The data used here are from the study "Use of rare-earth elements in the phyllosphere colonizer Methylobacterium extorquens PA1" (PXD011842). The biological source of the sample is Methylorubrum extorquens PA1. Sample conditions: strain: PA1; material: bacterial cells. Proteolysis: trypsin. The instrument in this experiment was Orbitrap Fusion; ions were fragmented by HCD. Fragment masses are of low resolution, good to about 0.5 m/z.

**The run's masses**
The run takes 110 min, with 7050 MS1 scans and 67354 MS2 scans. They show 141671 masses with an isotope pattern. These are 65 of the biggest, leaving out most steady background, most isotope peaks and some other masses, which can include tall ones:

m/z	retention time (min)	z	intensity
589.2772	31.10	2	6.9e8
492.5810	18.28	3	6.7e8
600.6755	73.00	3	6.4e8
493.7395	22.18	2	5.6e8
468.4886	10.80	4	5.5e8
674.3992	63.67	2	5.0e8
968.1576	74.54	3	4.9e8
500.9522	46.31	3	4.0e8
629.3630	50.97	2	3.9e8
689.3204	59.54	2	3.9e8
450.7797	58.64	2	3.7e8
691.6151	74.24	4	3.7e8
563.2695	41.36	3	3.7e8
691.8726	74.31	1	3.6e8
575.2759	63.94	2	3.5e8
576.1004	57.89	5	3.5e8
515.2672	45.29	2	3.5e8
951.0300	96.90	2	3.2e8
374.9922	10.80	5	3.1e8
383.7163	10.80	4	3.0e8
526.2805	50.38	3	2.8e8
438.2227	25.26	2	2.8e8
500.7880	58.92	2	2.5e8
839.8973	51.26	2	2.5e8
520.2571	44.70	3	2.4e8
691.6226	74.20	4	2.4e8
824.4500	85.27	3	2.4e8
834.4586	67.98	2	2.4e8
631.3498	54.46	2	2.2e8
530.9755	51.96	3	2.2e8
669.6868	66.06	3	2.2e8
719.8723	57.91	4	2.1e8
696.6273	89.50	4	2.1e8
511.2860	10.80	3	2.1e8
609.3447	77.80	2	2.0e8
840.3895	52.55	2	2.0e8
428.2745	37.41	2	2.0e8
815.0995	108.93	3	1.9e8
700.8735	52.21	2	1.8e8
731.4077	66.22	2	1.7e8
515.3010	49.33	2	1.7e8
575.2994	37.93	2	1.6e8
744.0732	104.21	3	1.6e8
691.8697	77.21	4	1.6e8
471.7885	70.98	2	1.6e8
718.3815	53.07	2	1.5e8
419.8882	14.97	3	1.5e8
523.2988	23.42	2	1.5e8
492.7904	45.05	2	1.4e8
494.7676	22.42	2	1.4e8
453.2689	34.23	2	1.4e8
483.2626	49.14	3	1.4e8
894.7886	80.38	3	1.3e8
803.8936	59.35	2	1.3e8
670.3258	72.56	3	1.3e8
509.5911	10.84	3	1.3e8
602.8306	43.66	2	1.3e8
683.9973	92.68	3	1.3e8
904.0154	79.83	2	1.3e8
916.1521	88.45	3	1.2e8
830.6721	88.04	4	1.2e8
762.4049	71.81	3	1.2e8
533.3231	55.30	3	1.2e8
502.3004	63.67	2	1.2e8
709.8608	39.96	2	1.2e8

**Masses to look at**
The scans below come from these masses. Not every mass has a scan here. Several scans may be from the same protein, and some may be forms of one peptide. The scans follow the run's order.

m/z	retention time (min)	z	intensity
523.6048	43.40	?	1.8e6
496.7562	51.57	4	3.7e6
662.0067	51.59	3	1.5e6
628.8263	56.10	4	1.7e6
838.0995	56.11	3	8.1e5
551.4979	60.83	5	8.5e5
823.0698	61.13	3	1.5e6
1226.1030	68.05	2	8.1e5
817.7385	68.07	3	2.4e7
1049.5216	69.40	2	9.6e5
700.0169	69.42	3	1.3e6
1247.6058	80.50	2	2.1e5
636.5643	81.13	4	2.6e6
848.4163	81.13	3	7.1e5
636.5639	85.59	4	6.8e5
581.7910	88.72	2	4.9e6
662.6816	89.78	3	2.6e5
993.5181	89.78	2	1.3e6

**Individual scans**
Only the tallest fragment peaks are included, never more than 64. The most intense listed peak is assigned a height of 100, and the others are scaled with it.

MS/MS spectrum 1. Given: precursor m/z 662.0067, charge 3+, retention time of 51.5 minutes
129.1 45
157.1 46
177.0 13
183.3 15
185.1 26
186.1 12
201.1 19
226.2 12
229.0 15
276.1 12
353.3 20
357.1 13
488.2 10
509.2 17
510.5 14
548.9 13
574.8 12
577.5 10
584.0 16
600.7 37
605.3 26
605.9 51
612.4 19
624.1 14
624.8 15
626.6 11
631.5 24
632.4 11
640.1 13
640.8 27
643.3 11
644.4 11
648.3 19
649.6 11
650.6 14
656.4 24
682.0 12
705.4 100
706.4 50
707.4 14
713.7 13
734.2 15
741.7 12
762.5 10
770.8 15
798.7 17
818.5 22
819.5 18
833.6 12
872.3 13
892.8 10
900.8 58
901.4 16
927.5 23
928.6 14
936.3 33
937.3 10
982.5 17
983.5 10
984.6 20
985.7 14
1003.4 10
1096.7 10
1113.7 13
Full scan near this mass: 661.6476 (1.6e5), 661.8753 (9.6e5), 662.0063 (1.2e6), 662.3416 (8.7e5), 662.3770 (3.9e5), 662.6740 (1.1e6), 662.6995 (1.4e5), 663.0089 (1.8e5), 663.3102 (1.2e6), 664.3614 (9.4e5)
Fragment matches: 509.2 is y(4)+ | 705.4 is y(6)+ | 353.3 is y(6)++ | 1003.4 is y(9)+ | 612.4 is y(11)++ | 734.2 is y(13)++ | 798.7 is y(14)++ | 872.3 is y(15)++ | 900.8 is y(16)++ | 600.7 is y(16)+++ | 936.3 is y(17)++ | 185.1 is b(2)+ | 129.1 is y(1)-H2O+ | 201.1 is y(2)-NH3+ | 631.5 is b(12)-H2O++ | 157.1 is a(2)+ | 584.0 is b(11)++ or y(10)++ | 656.4 is precursor-H2O+++ | 706.4 is y(6)+ M+1
Suggested sequence: LAGFEKDGYGKLPVC(cam)MAK
Reliability: confident, 99%

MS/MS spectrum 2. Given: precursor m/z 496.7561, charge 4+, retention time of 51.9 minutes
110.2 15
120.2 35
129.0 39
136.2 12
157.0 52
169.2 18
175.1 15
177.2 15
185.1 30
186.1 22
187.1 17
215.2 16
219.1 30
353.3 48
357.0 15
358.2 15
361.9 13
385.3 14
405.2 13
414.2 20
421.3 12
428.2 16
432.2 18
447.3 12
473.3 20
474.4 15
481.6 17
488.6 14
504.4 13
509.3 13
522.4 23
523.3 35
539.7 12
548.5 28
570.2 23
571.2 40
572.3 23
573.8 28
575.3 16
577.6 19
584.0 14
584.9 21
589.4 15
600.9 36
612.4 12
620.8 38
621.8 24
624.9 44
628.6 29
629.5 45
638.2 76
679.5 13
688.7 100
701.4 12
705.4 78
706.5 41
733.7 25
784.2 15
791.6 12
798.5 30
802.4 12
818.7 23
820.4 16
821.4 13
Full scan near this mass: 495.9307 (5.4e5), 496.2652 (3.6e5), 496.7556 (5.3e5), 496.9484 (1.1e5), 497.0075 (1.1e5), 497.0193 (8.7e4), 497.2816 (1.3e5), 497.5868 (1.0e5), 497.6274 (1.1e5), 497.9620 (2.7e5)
Same neutral mass as scan 1, at another charge and at about the same time. The peaks in common include that scan's y(4)+, y(6)+, y(6)++, y(11)++, y(14)++ and y(16)+++.
Fragment matches: 509.3 is y(4)+ | 705.4 is y(6)+ | 353.3 is y(6)++ | 612.4 is y(11)++ | 798.5 is y(14)++ | 600.9 is y(16)+++ | 584.0 is y(10)++ or b(11)++ | 120.2 is immonium F | 136.2 is immonium Y | 706.5 is y(6)+ M+1
Suggested sequence: LAGFEKDGYGKLPVC(cam)MAK
Reliability: confident, 99%

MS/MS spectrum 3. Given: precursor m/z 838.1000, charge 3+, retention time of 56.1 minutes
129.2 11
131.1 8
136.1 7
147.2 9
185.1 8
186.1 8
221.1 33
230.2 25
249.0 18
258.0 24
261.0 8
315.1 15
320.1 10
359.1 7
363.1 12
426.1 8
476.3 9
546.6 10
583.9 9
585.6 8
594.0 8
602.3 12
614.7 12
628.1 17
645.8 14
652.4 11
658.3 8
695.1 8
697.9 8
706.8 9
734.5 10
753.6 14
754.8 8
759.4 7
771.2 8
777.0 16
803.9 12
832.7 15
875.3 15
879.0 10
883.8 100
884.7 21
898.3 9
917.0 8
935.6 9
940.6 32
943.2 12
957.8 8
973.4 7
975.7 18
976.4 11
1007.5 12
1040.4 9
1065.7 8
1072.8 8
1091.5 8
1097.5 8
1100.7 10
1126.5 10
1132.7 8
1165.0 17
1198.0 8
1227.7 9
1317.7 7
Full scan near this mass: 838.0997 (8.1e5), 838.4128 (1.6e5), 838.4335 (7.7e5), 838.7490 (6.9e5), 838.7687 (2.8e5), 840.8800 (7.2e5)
Fragment matches: 147.2 is y(1)+ | 363.1 is y(3)+ | 476.3 is y(4)+ | 935.6 is y(8)+ | 1227.7 is y(10)+ | 879.0 is y(15)++ | 943.2 is y(16)++ | 1007.5 is y(17)++ | 1165.0 is y(20)++ | 777.0 is y(20)+++ | 185.1 is b(2)+ | 628.1 is b(6)+ | 1126.5 is b(20)++ | 129.2 is y(1)-H2O+ | 136.1 is immonium Y
Suggested sequence: LAEGEQKPLTFAYETETKITDK
Reliability: fairly confident, 90%

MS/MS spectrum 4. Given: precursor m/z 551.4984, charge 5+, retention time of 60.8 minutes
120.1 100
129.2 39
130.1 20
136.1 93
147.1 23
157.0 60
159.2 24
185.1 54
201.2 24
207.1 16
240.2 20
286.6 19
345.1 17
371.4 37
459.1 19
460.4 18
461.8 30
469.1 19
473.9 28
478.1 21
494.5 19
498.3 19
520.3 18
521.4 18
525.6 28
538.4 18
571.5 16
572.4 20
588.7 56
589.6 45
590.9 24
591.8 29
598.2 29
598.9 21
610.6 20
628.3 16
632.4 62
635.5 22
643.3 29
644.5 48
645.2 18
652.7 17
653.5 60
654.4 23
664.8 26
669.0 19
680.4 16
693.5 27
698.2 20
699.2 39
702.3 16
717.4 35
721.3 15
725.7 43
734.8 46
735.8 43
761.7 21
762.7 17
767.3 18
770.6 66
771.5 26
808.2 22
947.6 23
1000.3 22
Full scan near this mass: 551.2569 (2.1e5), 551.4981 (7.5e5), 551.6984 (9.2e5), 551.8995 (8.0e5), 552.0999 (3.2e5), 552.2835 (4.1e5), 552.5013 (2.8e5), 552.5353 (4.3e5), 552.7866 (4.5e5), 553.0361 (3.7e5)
Relative to scan 3, the neutral mass is about 241.18 Da heavier. The peaks in common include scan 3's b(2)+, b(6)+ and y(1)+. Moved by the same mass: that scan's y(4)+ to 717.4 (y(6)+ here).
Fragment matches: 147.1 is y(1)+ | 717.4 is y(6)+ | 473.9 is y(8)++ | 538.4 is y(9)++ | 588.7 is y(10)++ | 653.5 is y(11)++ | 734.8 is y(12)++ | 770.6 is y(13)++ | 185.1 is b(2)+ | 628.3 is b(6)+ | 643.3 is b(12)++ | 129.2 is y(1)-H2O+ | 157.0 is a(2)+ | 120.1 is immonium F | 136.1 is immonium Y
Suggested sequence: LAEGEQKPLTFAYETETKITDKIK
Reliability: confident, 99%

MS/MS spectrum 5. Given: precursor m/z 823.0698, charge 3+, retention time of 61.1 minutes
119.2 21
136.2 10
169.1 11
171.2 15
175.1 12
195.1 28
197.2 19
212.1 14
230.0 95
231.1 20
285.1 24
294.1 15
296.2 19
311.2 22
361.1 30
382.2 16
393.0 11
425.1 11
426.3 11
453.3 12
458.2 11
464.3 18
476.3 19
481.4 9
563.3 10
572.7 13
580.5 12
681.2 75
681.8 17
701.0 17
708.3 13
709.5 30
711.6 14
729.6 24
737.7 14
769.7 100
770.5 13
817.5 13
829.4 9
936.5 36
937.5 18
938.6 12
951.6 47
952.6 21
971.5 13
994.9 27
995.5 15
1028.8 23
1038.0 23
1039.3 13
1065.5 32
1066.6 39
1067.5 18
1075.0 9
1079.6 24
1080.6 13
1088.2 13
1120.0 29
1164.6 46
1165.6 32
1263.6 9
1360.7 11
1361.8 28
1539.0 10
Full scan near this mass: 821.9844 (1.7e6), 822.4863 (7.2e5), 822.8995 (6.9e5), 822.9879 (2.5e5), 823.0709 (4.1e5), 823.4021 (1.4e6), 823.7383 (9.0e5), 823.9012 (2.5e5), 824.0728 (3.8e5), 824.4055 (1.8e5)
Fragment matches: 175.1 is y(1)+ | 361.1 is y(3)+ | 951.6 is y(9)+ | 476.3 is y(9)++ | 1079.6 is y(11)+ | 769.7 is y(15)++ | 994.9 is y(19)++ | 1038.0 is y(20)++ | 1120.0 is y(21)++ | 230.0 is b(2)+ | 393.0 is b(3)+ | 212.1 is b(2)-H2O+ | 995.5 is b(19)-H2O++ | 136.2 is immonium Y | 952.6 is y(9)+ M+1 | 1080.6 is y(11)+ M+1
Suggested sequence: TQYSFSTDPTLM(ox)GAPSGHLVSVR
Reliability: fairly confident, 90%

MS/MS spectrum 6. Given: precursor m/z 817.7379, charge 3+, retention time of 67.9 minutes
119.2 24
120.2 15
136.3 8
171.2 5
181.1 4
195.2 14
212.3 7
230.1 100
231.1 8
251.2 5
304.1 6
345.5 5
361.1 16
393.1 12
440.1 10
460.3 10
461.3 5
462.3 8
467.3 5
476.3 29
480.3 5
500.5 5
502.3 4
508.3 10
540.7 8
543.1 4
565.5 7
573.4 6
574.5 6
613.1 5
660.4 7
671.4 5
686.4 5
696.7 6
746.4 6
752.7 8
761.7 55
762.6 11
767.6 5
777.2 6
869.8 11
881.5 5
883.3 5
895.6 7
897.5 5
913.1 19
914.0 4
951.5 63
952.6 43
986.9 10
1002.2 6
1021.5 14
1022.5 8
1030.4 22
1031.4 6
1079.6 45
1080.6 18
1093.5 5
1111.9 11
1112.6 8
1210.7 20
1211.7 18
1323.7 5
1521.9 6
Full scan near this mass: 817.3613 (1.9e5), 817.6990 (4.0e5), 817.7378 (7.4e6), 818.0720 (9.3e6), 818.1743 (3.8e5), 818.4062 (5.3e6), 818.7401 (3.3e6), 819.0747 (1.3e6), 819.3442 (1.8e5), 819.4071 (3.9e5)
Relative to scan 5, the neutral mass is about 16.00 Da lighter. Recurring here: scan 5's b(2)+, b(3)+, y(3)+, y(9)+, y(9)++ and y(11)+. Moved by the same mass, divided by the ion's charge: scan 5's y(15)++ to 761.7, y(19)++ to 986.9, y(20)++ to 1030.4, y(21)++ to 1111.9.
Fragment matches: 361.1 is y(3)+ | 181.1 is y(3)++ | 460.3 is y(4)+ | 573.4 is y(5)+ | 951.5 is y(9)+ | 476.3 is y(9)++ | 1022.5 is y(10)+ | 1079.6 is y(11)+ | 1210.7 is y(12)+ | 1323.7 is y(13)+ | 1521.9 is y(15)+ | 761.7 is y(15)++ | 508.3 is y(15)+++ | 869.8 is y(17)++ | 913.1 is y(18)++ | 986.9 is y(19)++ | 1030.4 is y(20)++ | 1111.9 is y(21)++ | 230.1 is b(2)+ | 393.1 is b(3)+ | 480.3 is b(4)+ | 462.3 is b(4)-H2O+ | 686.4 is a(6)+ | 1021.5 is y(20)-NH3++ or y(20)-H2O++ | 136.3 is immonium Y | 952.6 is y(9)+ M+1 | 1080.6 is y(11)+ M+1 | 1211.7 is y(12)+ M+1
Suggested sequence: TQYSFSTDPTLMGAPSGHLVSVR
Reliability: confident, 99%

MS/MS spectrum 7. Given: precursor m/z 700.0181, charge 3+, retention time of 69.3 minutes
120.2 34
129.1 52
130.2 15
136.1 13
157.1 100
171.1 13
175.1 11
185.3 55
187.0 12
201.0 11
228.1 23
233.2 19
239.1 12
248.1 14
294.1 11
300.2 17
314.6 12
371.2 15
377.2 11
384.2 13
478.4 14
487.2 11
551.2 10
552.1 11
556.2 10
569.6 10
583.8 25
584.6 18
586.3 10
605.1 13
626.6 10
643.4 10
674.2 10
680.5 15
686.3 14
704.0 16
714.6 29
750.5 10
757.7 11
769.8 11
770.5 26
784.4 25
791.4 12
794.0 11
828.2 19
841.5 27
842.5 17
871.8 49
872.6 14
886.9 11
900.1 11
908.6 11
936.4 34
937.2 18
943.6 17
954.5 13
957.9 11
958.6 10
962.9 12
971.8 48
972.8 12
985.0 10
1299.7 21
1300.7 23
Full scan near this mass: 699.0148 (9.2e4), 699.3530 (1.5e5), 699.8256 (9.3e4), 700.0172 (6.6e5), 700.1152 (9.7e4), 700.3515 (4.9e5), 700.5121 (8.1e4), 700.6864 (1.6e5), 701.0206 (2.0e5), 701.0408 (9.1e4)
Fragment matches: 248.1 is y(2)+ | 377.2 is y(3)+ | 478.4 is y(4)+ | 770.5 is y(6)+ | 841.5 is y(7)+ | 1299.7 is y(11)+ | 714.6 is y(12)++ | 871.8 is y(15)++ | 936.4 is y(16)++ | 971.8 is y(17)++ | 157.1 is b(1)+ | 228.1 is b(2)+ | 556.2 is b(10)++ | 643.4 is a(6)+ | 129.1 is a(1)+ or y(1)-H2O+ | 120.2 is immonium F | 136.1 is immonium Y | 842.5 is y(7)+ M+1
Suggested sequence: (carb)-LAEGEQKPLTFAYETETK
Reliability: fairly confident, 85%
Alternatives: other [doubtful, 15%]

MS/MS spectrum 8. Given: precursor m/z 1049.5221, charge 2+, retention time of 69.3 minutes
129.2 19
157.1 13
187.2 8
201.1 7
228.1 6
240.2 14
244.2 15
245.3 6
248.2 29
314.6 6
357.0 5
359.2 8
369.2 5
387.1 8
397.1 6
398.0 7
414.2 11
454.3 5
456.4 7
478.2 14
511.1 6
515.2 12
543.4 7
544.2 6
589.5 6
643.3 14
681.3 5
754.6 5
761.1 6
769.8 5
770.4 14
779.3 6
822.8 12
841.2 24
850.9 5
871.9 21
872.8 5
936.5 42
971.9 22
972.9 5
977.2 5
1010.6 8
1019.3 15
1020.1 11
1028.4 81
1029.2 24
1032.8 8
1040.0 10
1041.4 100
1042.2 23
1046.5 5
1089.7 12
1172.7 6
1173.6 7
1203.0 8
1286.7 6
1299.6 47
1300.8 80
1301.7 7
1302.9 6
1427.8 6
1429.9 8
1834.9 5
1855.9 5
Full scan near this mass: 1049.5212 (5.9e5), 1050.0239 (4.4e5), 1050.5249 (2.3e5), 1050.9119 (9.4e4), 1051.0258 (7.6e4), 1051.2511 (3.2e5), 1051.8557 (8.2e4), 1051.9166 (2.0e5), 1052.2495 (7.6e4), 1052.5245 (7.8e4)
Same neutral mass as scan 7, in a different charge state and at about the same time. Recurring here: scan 7's b(2)+, y(2)+, y(4)+, y(6)+, y(7)+, y(11)+, y(15)++ and y(17)++.
Fragment matches: 248.2 is y(2)+ | 478.2 is y(4)+ | 770.4 is y(6)+ | 841.2 is y(7)+ | 1089.7 is y(9)+ | 1299.6 is y(11)+ | 1427.8 is y(12)+ | 871.9 is y(15)++ | 971.9 is y(17)++ | 157.1 is b(1)+ | 228.1 is b(2)+ | 414.2 is b(4)+ | 543.4 is b(5)+ | 359.2 is y(3)-H2O+ | 515.2 is a(5)+ | 643.3 is a(6)+ | 129.2 is a(1)+ or y(1)-H2O+ | 1041.4 is precursor-NH3++
Suggested sequence: (carb)-LAEGEQKPLTFAYETETK
Reliability: fairly confident, 90%

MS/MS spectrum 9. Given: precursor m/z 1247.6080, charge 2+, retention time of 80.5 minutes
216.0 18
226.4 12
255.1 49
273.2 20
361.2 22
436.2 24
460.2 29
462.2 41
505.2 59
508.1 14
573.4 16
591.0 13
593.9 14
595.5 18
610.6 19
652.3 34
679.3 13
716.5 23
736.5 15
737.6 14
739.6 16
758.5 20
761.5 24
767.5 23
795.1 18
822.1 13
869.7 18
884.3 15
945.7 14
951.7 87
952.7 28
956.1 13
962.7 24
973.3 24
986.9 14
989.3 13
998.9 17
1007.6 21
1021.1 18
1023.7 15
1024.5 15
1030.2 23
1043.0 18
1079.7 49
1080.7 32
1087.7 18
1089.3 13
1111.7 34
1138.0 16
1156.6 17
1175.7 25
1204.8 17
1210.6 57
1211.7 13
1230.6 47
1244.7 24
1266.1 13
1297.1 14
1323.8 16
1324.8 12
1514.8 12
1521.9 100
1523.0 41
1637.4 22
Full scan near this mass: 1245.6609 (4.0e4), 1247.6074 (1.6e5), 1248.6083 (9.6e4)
Relative to scan 6, this peptide measures about 43.01 Da heavier. The peaks in common include scan 6's y(11)+, y(12)+, y(13)+, y(15)+, y(15)++, y(17)++, y(20)++ and y(21)++. Shifted by that mass: that scan's b(2)+ to 273.2, b(3)+ to 436.2.
Fragment matches: 361.2 is y(3)+ | 460.2 is y(4)+ | 573.4 is y(5)+ | 767.5 is y(7)+ | 951.7 is y(9)+ | 1079.7 is y(11)+ | 1210.6 is y(12)+ | 1323.8 is y(13)+ | 1521.9 is y(15)+ | 761.5 is y(15)++ | 869.7 is y(17)++ | 1030.2 is y(20)++ | 1111.7 is y(21)++ | 1175.7 is y(22)++ | 273.2 is b(2)+ | 436.2 is b(3)+ | 973.3 is b(8)+ | 255.1 is b(2)-H2O+ | 505.2 is b(4)-H2O+ | 652.3 is b(5)-H2O+ | 952.7 is y(9)+ M+1 | 1080.7 is y(11)+ M+1 | 1211.7 is y(12)+ M+1 | 1324.8 is y(13)+ M+1 | 1523.0 is y(15)+ M+1
Suggested sequence: (carb)-TQYSFSTDPTLMGAPSGHLVSVR
Reliability: fairly confident, 85%
Alternatives: other [doubtful, 15%]

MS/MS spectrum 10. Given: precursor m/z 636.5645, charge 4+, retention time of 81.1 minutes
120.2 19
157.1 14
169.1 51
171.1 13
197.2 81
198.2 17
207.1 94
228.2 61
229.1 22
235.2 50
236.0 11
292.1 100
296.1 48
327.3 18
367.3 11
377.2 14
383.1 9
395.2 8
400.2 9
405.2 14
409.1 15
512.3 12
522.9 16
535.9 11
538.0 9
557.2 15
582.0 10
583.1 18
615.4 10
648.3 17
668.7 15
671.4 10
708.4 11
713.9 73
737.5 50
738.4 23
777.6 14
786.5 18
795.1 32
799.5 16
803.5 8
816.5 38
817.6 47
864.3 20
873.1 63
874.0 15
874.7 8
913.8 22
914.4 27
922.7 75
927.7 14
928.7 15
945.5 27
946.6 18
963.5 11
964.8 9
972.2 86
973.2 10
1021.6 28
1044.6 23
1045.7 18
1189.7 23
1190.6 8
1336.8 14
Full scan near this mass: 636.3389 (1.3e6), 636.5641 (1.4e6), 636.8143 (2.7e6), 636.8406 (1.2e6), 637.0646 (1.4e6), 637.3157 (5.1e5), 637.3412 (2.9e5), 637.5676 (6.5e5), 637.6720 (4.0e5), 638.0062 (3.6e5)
Fragment matches: 383.1 is y(3)+ | 512.3 is y(4)+ | 583.1 is y(5)+ | 914.4 is y(8)+ | 1189.7 is y(10)+ | 737.5 is y(12)++ | 795.1 is y(13)++ | 922.7 is y(16)++ | 615.4 is y(16)+++ | 972.2 is y(17)++ | 1021.6 is y(18)++ | 713.9 is y(19)+++ | 235.2 is b(2)+ | 292.1 is b(3)+ | 405.2 is b(4)+ | 535.9 is b(11)++ | 157.1 is y(1)-H2O+ | 228.2 is y(2)-H2O+ | 207.1 is a(2)+ | 799.5 is b(8)+ or y(7)+ | 873.1 is y(15)++ or b(16)++ | 1336.8 is y(11)+ or b(13)-H2O+ | 120.2 is immonium F | 1190.6 is y(10)+ M+1
Suggested sequence: SFGLPVVVGVN(deam)HFFQDTDAEHAR
Reliability: fairly confident, 95%

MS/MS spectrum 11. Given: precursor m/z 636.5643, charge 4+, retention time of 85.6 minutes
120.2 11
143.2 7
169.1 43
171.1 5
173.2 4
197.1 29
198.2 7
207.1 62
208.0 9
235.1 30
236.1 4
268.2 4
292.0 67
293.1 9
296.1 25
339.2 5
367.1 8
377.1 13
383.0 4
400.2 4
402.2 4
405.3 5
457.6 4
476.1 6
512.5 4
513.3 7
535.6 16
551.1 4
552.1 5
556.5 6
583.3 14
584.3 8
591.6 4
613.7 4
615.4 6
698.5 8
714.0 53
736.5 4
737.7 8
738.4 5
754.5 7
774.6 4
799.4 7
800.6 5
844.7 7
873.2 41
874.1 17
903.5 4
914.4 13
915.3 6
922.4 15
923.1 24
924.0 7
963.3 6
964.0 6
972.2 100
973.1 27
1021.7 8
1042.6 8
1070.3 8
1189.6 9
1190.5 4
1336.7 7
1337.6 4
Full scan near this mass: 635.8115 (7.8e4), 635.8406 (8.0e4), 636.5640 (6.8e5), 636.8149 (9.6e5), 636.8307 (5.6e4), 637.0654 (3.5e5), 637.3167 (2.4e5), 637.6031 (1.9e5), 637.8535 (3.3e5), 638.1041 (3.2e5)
Same precursor as scan 10, but 5 min later. The peaks in common include scan 10's y(5)+, y(8)+, y(10)+, y(12)++, y(16)++, y(17)++, y(18)++ and y(19)+++.
Fragment matches: 583.3 is y(5)+ | 698.5 is y(6)+ | 914.4 is y(8)+ | 1042.6 is y(9)+ | 1189.6 is y(10)+ | 1336.7 is y(11)+ | 737.7 is y(12)++ | 844.7 is y(14)++ | 922.4 is y(16)++ | 972.2 is y(17)++ | 1021.7 is y(18)++ | 1070.3 is y(19)++ | 714.0 is y(19)+++ | 235.1 is b(2)+ | 292.0 is b(3)+ | 405.3 is b(4)+ | 535.6 is b(11)++ | 207.1 is a(2)+ | 377.1 is a(4)+ | 873.2 is b(16)++ or y(15)++ | 120.2 is immonium F | 915.3 is y(8)+ M+1 | 1190.5 is y(10)+ M+1 | 1337.6 is y(11)+ M+1
Suggested sequence: SFGLPVVVGVN(deam)HFFQDTDAEHAR
Reliability: leaning, 75%
Alternatives: SFGLPVVVGVNHFFQ(deam)DTDAEHAR [doubtful, 20%]

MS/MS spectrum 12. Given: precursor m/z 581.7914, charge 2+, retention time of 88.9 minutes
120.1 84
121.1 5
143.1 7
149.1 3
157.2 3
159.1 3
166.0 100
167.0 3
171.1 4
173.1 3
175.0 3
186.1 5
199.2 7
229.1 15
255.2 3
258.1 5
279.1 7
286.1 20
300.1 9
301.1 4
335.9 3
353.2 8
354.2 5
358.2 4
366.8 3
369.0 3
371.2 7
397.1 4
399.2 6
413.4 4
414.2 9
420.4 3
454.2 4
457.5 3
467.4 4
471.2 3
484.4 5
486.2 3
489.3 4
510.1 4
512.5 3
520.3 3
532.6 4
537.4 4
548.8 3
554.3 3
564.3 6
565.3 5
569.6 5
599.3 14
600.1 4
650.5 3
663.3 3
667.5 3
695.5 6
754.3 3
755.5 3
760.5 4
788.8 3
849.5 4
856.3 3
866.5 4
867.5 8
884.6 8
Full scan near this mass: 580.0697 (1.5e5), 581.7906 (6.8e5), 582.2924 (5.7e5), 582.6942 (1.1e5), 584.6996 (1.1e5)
Fragment matches: 166.0 is y(1)+ | 279.1 is y(2)+ | 564.3 is y(5)+ | 229.1 is b(2)+ | 300.1 is b(3)+ | 414.2 is b(4)+ | 471.2 is b(5)+ | 599.3 is b(6)+ | 884.6 is b(9)+ | 397.1 is b(4)-NH3+ | 454.2 is b(5)-NH3+ | 120.1 is immonium F | 600.1 is b(6)+ M+1
Suggested sequence: LDANGQIDGLF
Reliability: confident, 99%

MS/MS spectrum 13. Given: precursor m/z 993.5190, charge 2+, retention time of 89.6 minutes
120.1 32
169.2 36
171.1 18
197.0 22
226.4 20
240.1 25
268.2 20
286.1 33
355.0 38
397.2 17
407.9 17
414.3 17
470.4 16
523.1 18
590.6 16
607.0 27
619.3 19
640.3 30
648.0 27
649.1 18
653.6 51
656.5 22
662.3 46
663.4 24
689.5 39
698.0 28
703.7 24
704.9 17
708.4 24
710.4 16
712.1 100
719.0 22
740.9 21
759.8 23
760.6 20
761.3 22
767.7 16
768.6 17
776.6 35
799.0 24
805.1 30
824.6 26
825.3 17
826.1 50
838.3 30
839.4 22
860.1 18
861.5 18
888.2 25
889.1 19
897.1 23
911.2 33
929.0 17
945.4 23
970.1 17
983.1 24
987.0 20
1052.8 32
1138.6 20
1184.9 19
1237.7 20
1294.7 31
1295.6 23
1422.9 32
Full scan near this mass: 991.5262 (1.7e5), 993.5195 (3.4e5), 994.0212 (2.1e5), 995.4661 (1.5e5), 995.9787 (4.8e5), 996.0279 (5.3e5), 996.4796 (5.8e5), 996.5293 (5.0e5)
Against scan 12, this peptide measures about 823.46 Da heavier. Moved by the same mass: scan 12's b(2)+ to 1052.8 (b(10)+ here), b(4)+ to 1237.7 (b(12)+ here), b(5)+ to 1294.7 (b(13)+ here), b(6)+ to 1422.9 (b(14)+ here).
Fragment matches: 860.1 is y(16)++ | 268.2 is b(3)+ | 824.6 is b(8)+ | 1052.8 is b(10)+ | 1237.7 is b(12)+ | 1294.7 is b(13)+ | 1422.9 is b(14)+ | 712.1 is b(14)++ | 768.6 is b(15)++ | 826.1 is b(16)++ | 911.2 is b(18)++ | 169.2 is a(2)+ | 120.1 is immonium F | 1295.6 is b(13)+ M+1
Suggested sequence: VPAADTIRLDANGQIDGLF
Reliability: confident, 99%

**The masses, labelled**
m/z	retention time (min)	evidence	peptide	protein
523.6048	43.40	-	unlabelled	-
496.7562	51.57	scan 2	LAGFEKDGYGKLPVC(cam)MAK	fhs
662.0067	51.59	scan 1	LAGFEKDGYGKLPVC(cam)MAK	fhs
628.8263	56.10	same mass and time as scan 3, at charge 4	LAEGEQKPLTFAYETETKITDK	fhs
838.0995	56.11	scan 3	LAEGEQKPLTFAYETETKITDK	fhs
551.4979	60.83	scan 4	LAEGEQKPLTFAYETETKITDKIK	fhs
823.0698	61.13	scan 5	TQYSFSTDPTLM(ox)GAPSGHLVSVR	fhs
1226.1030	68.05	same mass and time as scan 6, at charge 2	TQYSFSTDPTLMGAPSGHLVSVR	fhs
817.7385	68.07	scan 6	TQYSFSTDPTLMGAPSGHLVSVR	fhs
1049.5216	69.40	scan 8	(carb)-LAEGEQKPLTFAYETETK	fhs
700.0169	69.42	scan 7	(carb)-LAEGEQKPLTFAYETETK	fhs
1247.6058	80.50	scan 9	(carb)-TQYSFSTDPTLMGAPSGHLVSVR	fhs
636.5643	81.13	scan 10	SFGLPVVVGVN(deam)HFFQDTDAEHAR	fhs
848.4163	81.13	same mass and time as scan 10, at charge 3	SFGLPVVVGVN(deam)HFFQDTDAEHAR	fhs
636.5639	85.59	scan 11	SFGLPVVVGVN(deam)HFFQDTDAEHAR (site uncertain)	fhs
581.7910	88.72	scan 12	LDANGQIDGLF	fhs
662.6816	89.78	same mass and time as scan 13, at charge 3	VPAADTIRLDANGQIDGLF	fhs
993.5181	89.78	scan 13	VPAADTIRLDANGQIDGLF	fhs

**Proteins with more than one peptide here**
- Scans 1, 2, 3, 4, 5, 6, 7, 8, 9, 10, 11, 12 and 13: 8 peptides of Formate--tetrahydrofolate ligase (fhs, A9VZT0, Methylorubrum extorquens). These scans cover residues 369-391, 427-450, 472-512 and 539-557 of its 557 residues.